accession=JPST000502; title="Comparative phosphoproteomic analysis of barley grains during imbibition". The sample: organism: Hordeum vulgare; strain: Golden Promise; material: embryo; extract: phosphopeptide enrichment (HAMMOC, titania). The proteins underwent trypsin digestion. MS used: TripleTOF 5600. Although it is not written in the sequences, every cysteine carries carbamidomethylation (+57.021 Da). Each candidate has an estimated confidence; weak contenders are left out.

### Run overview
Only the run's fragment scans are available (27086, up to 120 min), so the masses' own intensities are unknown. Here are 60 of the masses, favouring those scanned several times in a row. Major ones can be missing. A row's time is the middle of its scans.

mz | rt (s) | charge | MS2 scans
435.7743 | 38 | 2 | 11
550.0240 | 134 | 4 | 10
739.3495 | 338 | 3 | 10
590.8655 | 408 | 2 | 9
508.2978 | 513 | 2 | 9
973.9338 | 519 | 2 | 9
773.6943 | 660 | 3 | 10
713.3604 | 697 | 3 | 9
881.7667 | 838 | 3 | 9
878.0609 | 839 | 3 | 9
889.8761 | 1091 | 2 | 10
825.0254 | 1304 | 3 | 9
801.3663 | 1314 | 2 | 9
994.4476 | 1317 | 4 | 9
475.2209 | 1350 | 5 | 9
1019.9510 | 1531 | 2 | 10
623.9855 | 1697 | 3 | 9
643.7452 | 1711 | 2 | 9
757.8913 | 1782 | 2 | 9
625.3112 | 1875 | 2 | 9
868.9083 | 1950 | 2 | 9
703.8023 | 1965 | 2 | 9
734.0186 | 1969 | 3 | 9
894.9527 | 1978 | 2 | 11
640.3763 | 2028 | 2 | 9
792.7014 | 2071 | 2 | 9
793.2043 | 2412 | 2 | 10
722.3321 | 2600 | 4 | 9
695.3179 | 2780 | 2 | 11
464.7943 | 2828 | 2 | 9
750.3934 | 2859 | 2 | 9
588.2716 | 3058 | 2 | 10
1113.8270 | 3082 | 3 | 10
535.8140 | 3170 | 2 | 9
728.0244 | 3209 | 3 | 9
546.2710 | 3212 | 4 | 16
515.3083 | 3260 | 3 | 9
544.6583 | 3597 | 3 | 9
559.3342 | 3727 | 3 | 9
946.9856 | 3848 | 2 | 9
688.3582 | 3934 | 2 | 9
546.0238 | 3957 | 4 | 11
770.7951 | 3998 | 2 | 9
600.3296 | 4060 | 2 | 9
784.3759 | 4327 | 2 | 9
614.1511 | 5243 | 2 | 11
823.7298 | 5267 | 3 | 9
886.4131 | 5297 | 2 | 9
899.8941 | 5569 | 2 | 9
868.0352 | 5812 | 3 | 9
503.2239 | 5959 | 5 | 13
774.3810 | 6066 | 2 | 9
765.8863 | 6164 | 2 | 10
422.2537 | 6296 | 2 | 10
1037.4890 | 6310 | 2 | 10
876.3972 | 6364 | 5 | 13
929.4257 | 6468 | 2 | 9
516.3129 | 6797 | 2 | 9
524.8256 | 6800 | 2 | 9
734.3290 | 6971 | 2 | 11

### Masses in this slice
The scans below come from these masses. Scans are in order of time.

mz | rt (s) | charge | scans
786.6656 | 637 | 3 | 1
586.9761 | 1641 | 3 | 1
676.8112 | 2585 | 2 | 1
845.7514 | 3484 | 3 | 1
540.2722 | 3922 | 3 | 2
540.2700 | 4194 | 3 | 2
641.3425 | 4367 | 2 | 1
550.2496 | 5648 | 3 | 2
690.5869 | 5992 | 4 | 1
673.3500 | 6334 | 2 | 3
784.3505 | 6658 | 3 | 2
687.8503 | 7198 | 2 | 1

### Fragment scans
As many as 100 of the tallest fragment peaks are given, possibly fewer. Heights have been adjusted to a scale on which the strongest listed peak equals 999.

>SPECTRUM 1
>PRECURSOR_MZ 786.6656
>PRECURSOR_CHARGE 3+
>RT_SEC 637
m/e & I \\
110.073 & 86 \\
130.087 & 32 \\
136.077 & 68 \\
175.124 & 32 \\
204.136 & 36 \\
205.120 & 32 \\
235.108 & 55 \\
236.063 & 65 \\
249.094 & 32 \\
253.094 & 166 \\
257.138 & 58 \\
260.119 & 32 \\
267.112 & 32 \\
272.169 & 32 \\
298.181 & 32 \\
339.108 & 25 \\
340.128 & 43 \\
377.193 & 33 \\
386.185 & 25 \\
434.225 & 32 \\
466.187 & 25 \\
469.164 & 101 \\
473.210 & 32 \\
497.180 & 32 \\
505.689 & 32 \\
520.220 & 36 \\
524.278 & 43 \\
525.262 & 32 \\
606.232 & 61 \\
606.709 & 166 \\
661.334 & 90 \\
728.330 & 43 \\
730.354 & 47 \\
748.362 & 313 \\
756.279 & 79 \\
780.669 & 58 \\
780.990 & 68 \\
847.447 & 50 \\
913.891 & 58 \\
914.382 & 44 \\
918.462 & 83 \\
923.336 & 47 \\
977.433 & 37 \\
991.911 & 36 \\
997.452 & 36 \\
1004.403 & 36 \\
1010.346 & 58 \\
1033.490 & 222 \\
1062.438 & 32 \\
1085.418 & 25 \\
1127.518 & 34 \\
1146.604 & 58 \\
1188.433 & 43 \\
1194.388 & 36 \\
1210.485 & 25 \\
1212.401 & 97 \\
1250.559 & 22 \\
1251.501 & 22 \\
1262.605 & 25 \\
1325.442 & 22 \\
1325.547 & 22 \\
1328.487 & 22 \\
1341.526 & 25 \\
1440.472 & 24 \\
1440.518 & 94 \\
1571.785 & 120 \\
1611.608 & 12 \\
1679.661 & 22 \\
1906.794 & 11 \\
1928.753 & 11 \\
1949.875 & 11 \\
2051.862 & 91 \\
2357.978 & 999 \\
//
Peaks accounted for: y4 = 524.278, y5 = 661.334, y6 = 748.362, y7 = 847.447, y8 = 918.462, y9 = 1033.490, b2 = 253.094, b3 = 340.128, b4 = 469.164, b5 = 606.232, b9 = 1010.346, b11 = 1212.401, b11^2 = 606.709, b13 = 1440.518, b14^2 = 756.279, y1-NH3 = 130.087, y6-H2O = 730.354, b11-H2O = 1194.388, b16-H2O = 1679.661, precursor-H2O^3 = 780.669, precursor-NH3^3 = 780.990, precursor = 2357.978, internal HFT = 386.185, Imm-H = 110.073
Leading candidate: DHSEHDSDSSDIDAVSHFTEK, 99%

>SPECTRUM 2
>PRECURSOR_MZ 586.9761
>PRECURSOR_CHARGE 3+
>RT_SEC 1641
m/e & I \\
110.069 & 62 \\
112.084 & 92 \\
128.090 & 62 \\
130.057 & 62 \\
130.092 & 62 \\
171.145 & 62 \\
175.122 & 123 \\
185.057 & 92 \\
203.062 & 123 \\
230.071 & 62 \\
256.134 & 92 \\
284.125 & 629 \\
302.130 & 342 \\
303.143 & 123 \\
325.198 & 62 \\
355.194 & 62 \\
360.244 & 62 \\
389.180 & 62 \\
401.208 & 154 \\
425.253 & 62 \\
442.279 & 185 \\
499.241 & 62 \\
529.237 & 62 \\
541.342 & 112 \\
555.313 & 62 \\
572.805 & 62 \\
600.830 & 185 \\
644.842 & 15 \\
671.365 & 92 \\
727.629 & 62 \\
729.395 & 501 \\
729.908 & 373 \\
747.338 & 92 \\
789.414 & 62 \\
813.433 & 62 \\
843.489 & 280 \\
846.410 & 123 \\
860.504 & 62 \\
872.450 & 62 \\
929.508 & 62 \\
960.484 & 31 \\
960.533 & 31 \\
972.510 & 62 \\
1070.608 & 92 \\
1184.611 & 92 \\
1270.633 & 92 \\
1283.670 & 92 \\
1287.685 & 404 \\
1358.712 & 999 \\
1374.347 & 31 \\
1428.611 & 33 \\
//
Peaks accounted for: y1 = 175.122, y4 = 442.279, y5 = 541.342, y7 = 860.504, y11^2 = 600.830, y12 = 1287.685, y13 = 1358.712, y14^2 = 729.395, b3 = 302.130, b4 = 401.208, y4-NH3 = 425.253, y7-NH3 = 843.489, y8-NH3 = 972.510, y12-NH3 = 1270.633, y16-H2O^2 = 813.433, b2-H2O = 185.057, b3-H2O = 284.125
Leading candidate: DSVVASGGPEYRVPLGR, 98%

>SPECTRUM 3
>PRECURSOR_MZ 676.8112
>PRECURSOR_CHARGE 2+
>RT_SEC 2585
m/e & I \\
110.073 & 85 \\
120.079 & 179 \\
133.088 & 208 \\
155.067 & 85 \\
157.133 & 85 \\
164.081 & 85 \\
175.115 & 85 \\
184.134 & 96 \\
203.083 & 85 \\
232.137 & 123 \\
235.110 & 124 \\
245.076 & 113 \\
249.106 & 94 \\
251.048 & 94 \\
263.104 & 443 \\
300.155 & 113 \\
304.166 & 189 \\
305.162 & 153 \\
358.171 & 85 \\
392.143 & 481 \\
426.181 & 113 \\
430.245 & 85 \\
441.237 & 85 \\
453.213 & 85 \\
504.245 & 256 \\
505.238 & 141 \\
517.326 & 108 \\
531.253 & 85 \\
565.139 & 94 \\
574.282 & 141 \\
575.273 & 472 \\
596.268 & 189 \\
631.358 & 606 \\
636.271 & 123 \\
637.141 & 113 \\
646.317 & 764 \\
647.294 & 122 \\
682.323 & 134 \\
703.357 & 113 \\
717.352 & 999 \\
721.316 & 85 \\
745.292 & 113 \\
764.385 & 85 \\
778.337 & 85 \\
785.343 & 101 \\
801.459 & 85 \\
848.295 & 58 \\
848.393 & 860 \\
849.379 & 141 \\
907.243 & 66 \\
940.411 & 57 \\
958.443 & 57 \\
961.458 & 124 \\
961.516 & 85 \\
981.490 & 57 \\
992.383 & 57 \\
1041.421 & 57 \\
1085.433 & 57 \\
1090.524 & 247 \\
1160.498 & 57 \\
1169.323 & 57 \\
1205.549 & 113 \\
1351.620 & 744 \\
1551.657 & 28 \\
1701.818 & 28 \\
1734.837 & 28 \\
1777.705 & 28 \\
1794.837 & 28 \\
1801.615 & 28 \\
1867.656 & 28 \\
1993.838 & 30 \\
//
Peaks accounted for: y2 = 304.166, y4 = 504.245, y5 = 575.273, y6 = 646.317, y7 = 717.352, y8 = 848.393, y9 = 961.458, y10 = 1090.524, y11 = 1205.549, b2 = 263.104, b3 = 392.143, b4 = 505.238, b5 = 636.271, b7 = 778.337, b8 = 849.379, b11-H2O = 1160.498, a2 = 235.110, internal MA = 203.083, internal DE = 245.076, Imm-F = 120.079
Leading candidate: FDELMAAAAEER, 99%

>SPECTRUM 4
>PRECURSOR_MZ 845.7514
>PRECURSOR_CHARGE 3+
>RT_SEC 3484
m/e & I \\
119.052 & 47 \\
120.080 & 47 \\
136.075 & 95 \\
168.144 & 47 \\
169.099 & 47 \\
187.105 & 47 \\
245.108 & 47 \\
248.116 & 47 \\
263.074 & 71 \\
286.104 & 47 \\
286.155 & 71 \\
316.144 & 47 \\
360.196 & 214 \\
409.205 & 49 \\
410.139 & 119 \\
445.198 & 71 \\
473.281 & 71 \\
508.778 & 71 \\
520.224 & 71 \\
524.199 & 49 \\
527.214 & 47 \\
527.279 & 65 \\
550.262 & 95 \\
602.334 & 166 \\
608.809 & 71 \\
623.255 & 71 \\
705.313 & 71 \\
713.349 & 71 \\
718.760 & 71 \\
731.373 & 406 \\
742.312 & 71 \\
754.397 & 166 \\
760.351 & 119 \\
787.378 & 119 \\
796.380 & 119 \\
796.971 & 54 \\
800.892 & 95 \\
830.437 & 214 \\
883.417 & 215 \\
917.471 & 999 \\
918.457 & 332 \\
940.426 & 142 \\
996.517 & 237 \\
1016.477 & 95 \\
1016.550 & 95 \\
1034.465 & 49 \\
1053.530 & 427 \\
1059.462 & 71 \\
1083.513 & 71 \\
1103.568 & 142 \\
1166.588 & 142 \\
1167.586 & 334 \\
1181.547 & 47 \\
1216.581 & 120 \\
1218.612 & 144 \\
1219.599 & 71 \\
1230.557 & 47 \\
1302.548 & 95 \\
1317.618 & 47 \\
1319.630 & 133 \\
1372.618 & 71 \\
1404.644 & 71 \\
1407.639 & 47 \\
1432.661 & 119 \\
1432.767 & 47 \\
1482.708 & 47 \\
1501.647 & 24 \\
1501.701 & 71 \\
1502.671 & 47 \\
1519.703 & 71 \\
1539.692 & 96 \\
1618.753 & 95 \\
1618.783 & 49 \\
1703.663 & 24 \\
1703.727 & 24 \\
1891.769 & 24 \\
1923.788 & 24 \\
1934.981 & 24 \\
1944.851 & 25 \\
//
Peaks accounted for: y4 = 360.196, y5 = 473.281, y6 = 602.334, y7 = 731.373, y8 = 830.437, y9 = 917.471, y10 = 1016.550, y10^2 = 508.778, y11 = 1103.568, y12 = 1218.612, y13 = 1319.630, y14 = 1482.708, b7 = 754.397, b8 = 883.417, b9 = 996.517, b10 = 1053.530, b10^2 = 527.279, b11 = 1216.581, b11^2 = 608.809, b12 = 1317.618, b13 = 1432.661, b14 = 1519.703, b14^2 = 760.351, b15 = 1618.783, y3-NH3 = 286.155, y7-H2O = 713.349, y18-NH3^2 = 940.426, b14-H2O = 1501.701, b14-NH3 = 1502.671, b15-H2O^2 = 800.892, internal PNADE = 527.214, Imm-Y = 136.075
Leading candidate: LSRPNADELGYTDSVSVEEIGGAR, 99%

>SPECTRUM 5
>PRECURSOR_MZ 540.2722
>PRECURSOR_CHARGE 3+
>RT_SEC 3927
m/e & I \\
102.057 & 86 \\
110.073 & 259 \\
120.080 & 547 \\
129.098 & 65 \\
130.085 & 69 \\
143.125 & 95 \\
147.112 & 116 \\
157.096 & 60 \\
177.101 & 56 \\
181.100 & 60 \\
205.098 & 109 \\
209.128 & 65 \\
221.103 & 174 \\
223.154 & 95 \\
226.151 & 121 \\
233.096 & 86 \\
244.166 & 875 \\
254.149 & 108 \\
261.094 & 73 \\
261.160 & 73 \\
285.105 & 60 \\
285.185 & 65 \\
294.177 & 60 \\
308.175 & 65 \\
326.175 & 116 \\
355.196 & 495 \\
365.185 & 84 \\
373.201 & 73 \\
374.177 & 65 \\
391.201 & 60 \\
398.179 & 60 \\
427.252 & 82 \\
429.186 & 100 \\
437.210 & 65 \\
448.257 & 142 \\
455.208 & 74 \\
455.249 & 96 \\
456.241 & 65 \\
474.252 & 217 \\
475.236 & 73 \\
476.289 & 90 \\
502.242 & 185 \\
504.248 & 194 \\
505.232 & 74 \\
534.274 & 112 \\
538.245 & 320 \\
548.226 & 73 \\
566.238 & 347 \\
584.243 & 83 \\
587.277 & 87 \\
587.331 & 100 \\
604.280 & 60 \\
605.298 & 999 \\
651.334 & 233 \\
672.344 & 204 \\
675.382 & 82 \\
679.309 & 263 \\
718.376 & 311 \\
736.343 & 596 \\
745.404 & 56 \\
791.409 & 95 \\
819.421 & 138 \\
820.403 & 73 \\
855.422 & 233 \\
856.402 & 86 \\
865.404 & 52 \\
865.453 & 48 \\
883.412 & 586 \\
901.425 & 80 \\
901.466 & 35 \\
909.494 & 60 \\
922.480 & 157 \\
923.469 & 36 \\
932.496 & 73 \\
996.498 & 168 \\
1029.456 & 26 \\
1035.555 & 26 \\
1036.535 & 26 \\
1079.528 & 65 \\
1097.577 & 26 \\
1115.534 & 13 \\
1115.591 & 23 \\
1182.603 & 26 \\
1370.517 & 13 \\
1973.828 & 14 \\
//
Peaks accounted for: y1 = 147.112, y2 = 244.166, y3 = 373.201, y4 = 504.248, y5 = 605.298, y6 = 718.376, y7 = 865.453, y8 = 922.480, y9 = 1035.555, b5 = 584.243, b8 = 901.425, b10 = 1115.534, y1-NH3 = 130.085, y3-H2O = 355.196, y5-H2O = 587.277, y11-H2O^2 = 651.334, b4-H2O = 429.186, b5-H2O = 566.238, b7-H2O = 736.343, b8-H2O = 883.412, b9-H2O = 996.498, b11-CH4SO = 1182.603, b12-H2O^2 = 679.309, a1 = 102.057, precursor-H2O^3 = 534.274, internal GF-CO = 177.101, internal GF = 205.098, internal TM = 233.096, internal FI = 261.160, internal GLM(+15.99)H = 455.208, Imm-H = 110.073, Imm-F = 120.080
Leading candidate: EGLM(+15.99)HIGFITMEPK, 99%

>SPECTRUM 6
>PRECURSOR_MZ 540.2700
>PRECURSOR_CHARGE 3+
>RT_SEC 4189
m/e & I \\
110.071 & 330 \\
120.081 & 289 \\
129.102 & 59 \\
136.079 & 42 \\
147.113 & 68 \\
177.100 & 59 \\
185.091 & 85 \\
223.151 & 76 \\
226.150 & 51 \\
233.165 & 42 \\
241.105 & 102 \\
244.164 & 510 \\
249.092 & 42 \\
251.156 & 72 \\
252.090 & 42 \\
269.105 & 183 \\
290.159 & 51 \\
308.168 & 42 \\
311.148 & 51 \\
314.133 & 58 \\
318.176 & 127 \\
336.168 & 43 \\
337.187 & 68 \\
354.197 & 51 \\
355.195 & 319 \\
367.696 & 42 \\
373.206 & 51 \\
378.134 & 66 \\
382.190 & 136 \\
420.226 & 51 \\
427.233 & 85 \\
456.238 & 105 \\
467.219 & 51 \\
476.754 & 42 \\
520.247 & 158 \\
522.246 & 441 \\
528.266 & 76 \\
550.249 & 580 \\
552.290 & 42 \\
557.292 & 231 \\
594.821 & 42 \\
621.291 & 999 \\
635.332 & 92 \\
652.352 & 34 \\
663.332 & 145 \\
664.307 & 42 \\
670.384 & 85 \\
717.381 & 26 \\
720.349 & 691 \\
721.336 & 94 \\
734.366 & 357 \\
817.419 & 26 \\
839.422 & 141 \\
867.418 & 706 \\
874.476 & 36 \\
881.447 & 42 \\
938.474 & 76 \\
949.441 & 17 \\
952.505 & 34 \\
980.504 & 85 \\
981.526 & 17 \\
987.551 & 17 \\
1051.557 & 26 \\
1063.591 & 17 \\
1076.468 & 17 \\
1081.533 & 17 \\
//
The same precursor as scan 5, but 4 min later. A modification may sit on another residue here, which would move the fragments between the two sites. Recurring here: scan 5's y1, y2 and y3.
Peaks accounted for: y1 = 147.113, y2 = 244.164, y3 = 373.206, y4 = 520.247, y5 = 621.291, y5^2 = 311.148, y6 = 734.366, y6^2 = 367.696, y7 = 881.447, y8 = 938.474, y9 = 1051.557, y1-H2O = 129.102, y3-H2O = 355.195, y5-CH4SO = 557.292, y8-CH4SO = 874.476, y9-CH4SO = 987.551, b5-H2O = 550.249, b6-H2O = 663.332, b7-H2O = 720.349, b8-H2O = 867.418, b9-H2O = 980.504, b10-H2O = 1081.533, internal TM(+15.99) = 249.092, internal TM(+15.99)E = 378.134, internal LMH = 382.190, Imm-H = 110.071, Imm-F = 120.081
Leading candidate: EGLMHIGFITM(+15.99)EPK, 99%

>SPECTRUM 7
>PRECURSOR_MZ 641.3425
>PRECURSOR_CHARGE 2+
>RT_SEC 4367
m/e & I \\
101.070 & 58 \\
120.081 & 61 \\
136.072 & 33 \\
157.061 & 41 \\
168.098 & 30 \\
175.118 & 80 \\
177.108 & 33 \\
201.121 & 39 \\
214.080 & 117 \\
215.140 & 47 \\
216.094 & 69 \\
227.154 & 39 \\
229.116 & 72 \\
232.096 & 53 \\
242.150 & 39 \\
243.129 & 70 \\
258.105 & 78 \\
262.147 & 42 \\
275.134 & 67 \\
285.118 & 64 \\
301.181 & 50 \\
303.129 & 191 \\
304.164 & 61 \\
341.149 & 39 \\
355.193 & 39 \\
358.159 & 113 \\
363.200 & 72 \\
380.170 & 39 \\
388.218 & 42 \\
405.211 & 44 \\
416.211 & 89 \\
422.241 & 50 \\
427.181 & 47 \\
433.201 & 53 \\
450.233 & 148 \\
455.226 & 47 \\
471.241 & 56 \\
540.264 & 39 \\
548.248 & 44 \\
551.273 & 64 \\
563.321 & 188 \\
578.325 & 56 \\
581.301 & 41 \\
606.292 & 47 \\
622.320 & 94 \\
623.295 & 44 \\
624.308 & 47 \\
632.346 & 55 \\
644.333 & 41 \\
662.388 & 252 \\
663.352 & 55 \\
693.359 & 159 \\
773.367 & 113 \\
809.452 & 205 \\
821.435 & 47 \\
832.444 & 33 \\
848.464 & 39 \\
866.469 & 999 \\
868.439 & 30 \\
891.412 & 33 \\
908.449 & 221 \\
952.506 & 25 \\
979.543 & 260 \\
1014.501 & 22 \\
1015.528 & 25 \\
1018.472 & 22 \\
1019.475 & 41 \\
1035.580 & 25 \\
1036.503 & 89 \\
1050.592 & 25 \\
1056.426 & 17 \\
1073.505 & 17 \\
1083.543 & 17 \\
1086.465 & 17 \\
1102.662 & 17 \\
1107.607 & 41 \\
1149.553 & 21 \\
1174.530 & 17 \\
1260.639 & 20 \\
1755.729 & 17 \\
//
Peaks accounted for: y1 = 175.118, y2 = 262.147, y3 = 363.200, y4 = 450.233, y5 = 563.321, y6 = 662.388, y7 = 809.452, y8 = 866.469, y9 = 979.543, y10 = 1050.592, y11 = 1107.607, b3 = 232.096, b4 = 303.129, b5 = 416.211, b9 = 832.444, y4-NH3 = 433.201, y8-H2O = 848.464, b2-H2O = 157.061, b3-H2O = 214.080, b4-H2O = 285.118, b6-H2O = 455.226, a4 = 275.134, a5 = 388.218, precursor-H2O^2 = 632.346, internal LS = 201.121, internal GAL = 242.150, internal GFV = 304.164, Imm-F = 120.081
Leading candidate: SSGALGFVLSTSR, 99%
Looks chimeric with: IEDLSSQIQSQAAEQFK, charge 3, m/z 641.32; its peaks: b3 = 358.159, y3 = 422.241, b4 = 471.241, y5 = 622.320, y6 = 693.359, b7 = 773.367, y8 = 908.449, b9 = 1014.501, y9 = 1036.503

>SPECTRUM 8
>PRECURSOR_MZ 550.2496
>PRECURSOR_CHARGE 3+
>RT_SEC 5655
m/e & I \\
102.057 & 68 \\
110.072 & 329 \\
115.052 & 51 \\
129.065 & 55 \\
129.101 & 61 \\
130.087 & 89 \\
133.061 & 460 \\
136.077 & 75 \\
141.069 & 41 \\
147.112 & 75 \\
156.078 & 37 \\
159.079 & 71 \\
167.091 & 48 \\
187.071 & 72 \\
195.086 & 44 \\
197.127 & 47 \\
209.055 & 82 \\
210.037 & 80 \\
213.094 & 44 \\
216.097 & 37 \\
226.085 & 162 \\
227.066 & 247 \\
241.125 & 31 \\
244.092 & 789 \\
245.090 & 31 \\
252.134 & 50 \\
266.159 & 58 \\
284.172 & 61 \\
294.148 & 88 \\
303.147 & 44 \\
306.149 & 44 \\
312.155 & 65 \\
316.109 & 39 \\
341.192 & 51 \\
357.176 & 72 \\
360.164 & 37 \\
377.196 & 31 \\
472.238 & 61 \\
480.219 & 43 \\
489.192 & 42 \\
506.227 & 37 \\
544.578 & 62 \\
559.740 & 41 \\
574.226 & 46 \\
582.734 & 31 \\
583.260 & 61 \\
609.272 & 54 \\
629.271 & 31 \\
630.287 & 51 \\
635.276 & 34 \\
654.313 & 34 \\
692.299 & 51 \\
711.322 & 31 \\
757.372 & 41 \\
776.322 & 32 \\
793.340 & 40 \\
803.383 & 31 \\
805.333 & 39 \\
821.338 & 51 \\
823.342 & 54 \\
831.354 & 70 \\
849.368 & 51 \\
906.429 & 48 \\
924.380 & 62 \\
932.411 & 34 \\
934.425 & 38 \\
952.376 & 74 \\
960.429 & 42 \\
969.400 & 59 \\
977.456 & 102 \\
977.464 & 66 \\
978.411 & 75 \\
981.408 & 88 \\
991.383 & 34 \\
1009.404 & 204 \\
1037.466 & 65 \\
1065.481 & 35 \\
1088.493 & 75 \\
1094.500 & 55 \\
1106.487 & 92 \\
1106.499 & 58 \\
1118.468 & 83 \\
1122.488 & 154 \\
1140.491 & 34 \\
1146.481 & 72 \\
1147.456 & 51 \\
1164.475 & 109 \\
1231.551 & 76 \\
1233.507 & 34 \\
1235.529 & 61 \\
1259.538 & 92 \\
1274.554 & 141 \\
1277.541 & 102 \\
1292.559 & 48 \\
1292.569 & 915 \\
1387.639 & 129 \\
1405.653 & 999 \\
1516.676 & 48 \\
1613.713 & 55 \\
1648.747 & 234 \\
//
Peaks accounted for: y1 = 147.112, y2 = 284.172, y3 = 341.192, y4 = 472.238, y6 = 757.372, y8 = 977.464, y9 = 1106.499, y10 = 1235.529, y11 = 1292.569, y12 = 1405.653, b2 = 244.092, b3 = 357.176, y1-H2O = 129.101, y1-NH3 = 130.087, y2-H2O = 266.159, y5-H2O = 583.260, y8-NH3 = 960.429, y9-H2O = 1088.493, y10-H2O^2 = 609.272, y11-H2O = 1274.554, y12-H2O = 1387.639, y13-NH3 = 1516.676, b2-H2O = 226.085, b2-NH3 = 227.066, a2 = 216.097, precursor-NH3^3 = 544.578, internal GH-CO = 167.091, internal GE = 187.071, internal GH = 195.086, Imm-H = 110.072, Imm-Y = 136.077
Leading candidate: DQLGEEGYREMGHK, 99%

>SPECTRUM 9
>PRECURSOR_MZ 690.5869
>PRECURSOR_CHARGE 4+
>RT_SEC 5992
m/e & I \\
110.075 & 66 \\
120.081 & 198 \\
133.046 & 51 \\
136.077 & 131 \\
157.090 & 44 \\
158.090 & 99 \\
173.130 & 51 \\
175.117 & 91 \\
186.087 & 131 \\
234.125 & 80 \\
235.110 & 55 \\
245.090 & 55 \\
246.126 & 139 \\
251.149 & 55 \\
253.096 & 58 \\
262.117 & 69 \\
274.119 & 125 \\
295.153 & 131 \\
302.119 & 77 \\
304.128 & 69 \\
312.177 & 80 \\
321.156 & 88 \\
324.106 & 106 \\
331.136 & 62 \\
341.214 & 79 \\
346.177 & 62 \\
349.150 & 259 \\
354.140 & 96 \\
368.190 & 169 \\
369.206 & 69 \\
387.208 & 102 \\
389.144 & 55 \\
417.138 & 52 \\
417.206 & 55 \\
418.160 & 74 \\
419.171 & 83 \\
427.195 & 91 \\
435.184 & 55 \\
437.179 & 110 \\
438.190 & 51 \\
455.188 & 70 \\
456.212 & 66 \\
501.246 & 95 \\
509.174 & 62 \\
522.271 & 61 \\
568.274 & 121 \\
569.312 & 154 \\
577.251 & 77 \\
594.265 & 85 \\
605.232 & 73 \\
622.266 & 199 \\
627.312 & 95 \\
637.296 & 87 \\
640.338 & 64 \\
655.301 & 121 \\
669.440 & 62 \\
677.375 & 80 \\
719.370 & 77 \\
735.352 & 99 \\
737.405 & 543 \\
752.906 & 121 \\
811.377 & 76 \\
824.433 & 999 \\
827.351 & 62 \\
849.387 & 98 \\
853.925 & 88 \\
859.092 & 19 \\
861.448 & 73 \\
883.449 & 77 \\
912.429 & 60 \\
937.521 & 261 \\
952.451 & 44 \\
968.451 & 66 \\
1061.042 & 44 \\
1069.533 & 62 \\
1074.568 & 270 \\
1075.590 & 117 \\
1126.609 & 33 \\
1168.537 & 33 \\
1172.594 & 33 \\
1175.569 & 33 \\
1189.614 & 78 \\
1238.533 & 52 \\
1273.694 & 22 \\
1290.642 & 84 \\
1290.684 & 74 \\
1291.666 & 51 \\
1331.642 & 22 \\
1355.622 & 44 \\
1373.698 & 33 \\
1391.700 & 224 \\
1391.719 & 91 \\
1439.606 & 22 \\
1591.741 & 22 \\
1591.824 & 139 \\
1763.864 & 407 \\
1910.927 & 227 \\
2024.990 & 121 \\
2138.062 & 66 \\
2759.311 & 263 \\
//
Peaks accounted for: y1 = 175.117, y2 = 312.177, y5 = 569.312, y7 = 737.405, y7^2 = 369.206, y8 = 824.433, y9 = 937.521, y10 = 1074.568, y11 = 1189.614, y12 = 1290.642, y13 = 1391.700, y14^2 = 752.906, y15 = 1591.824, y16^2 = 853.925, y17 = 1763.864, y18 = 1910.927, y19 = 2024.990, y20 = 2138.062, y20^2 = 1069.533, b2 = 186.087, b3 = 349.150, b4 = 509.174, b5 = 622.266, b6 = 735.352, b7 = 849.387, b17^2 = 968.451, y2-NH3 = 295.153, y11-NH3 = 1172.594, y13-H2O = 1373.698, b3-H2O = 331.136, b5-NH3 = 605.232, b11-NH3 = 1238.533, a2 = 158.090, a3 = 321.156, precursor = 2759.311, internal NF-CO = 234.125, internal CL-CO = 246.126, internal HI = 251.149, internal NF = 262.117, internal CL = 274.119, internal TDH = 354.140, internal CLL = 387.208, internal TTDH = 455.188, internal CLLN = 501.246, Imm-F = 120.081, Imm-Y = 136.077
Leading candidate: NAYCLLNFGDSITTDHISPAGSIHR, 99%

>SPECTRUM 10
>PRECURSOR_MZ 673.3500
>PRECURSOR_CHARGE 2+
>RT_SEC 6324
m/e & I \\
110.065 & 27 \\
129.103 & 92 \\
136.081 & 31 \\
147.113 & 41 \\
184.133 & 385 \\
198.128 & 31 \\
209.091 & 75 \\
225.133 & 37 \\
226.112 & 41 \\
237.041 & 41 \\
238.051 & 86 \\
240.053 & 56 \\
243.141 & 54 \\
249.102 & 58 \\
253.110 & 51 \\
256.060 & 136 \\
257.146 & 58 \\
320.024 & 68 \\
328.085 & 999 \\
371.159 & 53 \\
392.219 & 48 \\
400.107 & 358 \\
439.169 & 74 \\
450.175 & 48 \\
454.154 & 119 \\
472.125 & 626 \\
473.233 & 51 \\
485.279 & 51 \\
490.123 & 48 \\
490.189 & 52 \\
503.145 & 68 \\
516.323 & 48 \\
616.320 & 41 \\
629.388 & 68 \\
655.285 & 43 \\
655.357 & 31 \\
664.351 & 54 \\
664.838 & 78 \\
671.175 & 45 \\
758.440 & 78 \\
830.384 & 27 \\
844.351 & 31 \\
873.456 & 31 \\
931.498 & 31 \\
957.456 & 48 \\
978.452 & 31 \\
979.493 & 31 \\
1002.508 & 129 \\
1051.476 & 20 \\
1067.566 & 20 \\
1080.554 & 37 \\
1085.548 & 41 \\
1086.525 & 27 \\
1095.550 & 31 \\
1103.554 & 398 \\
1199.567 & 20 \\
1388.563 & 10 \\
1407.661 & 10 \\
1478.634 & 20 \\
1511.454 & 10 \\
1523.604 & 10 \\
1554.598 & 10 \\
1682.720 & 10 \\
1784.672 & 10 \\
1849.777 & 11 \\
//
Peaks accounted for: y1 = 147.113, y4 = 516.323, y5 = 629.388, y6 = 758.440, y7 = 873.456, y8 = 1002.508, y9 = 1103.554, y10^2 = 616.320, b2 = 243.141, b4 = 473.233, b7 = 830.384, b9 = 1086.525, b10 = 1199.567, y1-H2O = 129.103, y9-H2O = 1085.548, b2-H2O = 225.133, precursor-H2O^2 = 664.351, precursor-NH3^2 = 664.838
Leading candidate: NKTEDELQQLK, 99%

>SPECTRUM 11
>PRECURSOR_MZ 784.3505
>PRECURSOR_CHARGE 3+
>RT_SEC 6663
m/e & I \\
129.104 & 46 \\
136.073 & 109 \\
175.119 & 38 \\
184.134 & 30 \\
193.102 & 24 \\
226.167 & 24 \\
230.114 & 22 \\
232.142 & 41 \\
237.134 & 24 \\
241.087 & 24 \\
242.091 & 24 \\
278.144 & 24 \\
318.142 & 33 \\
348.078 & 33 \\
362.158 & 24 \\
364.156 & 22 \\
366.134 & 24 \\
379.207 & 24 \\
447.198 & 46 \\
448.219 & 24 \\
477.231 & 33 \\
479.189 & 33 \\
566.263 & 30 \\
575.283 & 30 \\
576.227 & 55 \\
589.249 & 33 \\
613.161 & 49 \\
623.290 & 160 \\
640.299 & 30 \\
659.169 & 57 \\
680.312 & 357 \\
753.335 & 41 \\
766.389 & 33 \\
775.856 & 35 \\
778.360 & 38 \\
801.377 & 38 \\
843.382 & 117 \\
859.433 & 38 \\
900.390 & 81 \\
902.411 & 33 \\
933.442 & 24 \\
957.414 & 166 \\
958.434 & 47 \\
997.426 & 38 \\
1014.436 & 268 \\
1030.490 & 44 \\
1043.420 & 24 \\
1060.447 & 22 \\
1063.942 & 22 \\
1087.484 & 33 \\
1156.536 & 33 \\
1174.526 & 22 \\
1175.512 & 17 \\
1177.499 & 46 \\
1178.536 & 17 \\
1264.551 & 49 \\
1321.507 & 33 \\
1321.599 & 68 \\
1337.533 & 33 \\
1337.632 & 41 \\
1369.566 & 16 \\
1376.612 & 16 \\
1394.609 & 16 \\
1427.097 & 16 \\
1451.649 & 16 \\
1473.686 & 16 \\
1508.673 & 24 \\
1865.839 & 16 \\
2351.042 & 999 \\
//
Peaks accounted for: y1 = 175.119, y2 = 232.142, y5 = 566.263, y6 = 623.290, y7 = 680.312, y8 = 843.382, y9 = 900.390, y10 = 957.414, y11 = 1014.436, y12 = 1177.499, y12^2 = 589.249, y13 = 1264.551, b7 = 801.377, b8 = 902.411, b9 = 1030.490, b11 = 1174.526, b13 = 1394.609, b14 = 1451.649, b15 = 1508.673, b21^2 = 1060.447, y11-NH3 = 997.426, b11-H2O = 1156.536, b13-H2O = 1376.612, precursor-H2O^3 = 778.360, precursor = 2351.042, internal TQ = 230.114, internal PYG = 318.142, internal PYGEE = 576.227, Imm-Y = 136.073
Leading candidate: PKPYGEETQGSYGGGYGGGNYGR, 98%

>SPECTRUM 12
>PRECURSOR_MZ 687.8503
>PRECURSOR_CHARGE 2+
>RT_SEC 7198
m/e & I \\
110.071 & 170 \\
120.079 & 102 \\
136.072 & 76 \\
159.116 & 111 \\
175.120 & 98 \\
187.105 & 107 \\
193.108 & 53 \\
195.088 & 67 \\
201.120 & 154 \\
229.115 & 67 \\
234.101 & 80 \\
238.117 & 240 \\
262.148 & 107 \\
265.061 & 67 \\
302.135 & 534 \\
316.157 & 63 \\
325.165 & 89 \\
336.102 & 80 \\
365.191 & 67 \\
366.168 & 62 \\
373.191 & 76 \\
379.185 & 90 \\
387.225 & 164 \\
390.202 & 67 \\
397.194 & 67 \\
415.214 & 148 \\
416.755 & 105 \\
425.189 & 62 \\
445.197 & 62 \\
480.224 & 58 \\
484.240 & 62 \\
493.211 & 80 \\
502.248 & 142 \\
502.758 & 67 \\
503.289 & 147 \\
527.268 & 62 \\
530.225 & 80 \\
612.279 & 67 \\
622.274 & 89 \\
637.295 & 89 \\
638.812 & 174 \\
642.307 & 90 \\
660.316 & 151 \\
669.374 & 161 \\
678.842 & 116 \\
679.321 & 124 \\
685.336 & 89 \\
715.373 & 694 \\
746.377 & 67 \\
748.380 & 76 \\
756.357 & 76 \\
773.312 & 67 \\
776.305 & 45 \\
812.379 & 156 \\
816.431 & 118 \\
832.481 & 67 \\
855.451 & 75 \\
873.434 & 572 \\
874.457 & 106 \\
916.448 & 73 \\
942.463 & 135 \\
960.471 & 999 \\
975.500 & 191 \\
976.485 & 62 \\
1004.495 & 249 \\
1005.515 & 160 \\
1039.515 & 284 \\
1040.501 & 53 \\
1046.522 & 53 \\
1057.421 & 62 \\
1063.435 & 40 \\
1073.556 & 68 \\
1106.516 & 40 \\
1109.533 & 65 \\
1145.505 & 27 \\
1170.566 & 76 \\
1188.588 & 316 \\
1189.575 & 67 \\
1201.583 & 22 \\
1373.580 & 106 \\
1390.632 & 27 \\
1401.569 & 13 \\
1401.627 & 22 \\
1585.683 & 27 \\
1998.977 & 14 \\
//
Peaks accounted for: y1 = 175.120, y2 = 262.148, y4 = 503.289, y6 = 715.373, y7 = 816.431, y8 = 873.434, y9 = 960.471, y10 = 1073.556, y11 = 1188.588, b2 = 187.105, b3 = 302.135, b4 = 415.214, b5 = 502.248, b7 = 660.316, y9-H2O = 942.463, y11-H2O = 1170.566, b5-H2O = 484.240, b7-H2O = 642.307, a2 = 159.116, precursor-H2O^2 = 678.842, precursor-NH3^2 = 679.321, internal DI = 229.115
Leading candidate: SVDISGTPDQISR, 90%

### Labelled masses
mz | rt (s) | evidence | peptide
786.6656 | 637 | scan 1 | DHSEHDSDSSDIDAVSHFTEK
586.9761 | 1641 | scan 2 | DSVVASGGPEYRVPLGR
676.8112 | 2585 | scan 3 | FDELMAAAAEER
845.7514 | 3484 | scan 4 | LSRPNADELGYTDSVSVEEIGGAR
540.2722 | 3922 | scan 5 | EGLM(+15.99)HIGFITMEPK
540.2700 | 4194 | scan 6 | EGLMHIGFITM(+15.99)EPK
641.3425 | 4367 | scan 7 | SSGALGFVLSTSR
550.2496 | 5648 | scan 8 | DQLGEEGYREMGHK
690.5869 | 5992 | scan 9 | NAYCLLNFGDSITTDHISPAGSIHR
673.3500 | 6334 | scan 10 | NKTEDELQQLK
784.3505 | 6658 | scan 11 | PKPYGEETQGSYGGGYGGGNYGR
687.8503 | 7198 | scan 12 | SVDISGTPDQISR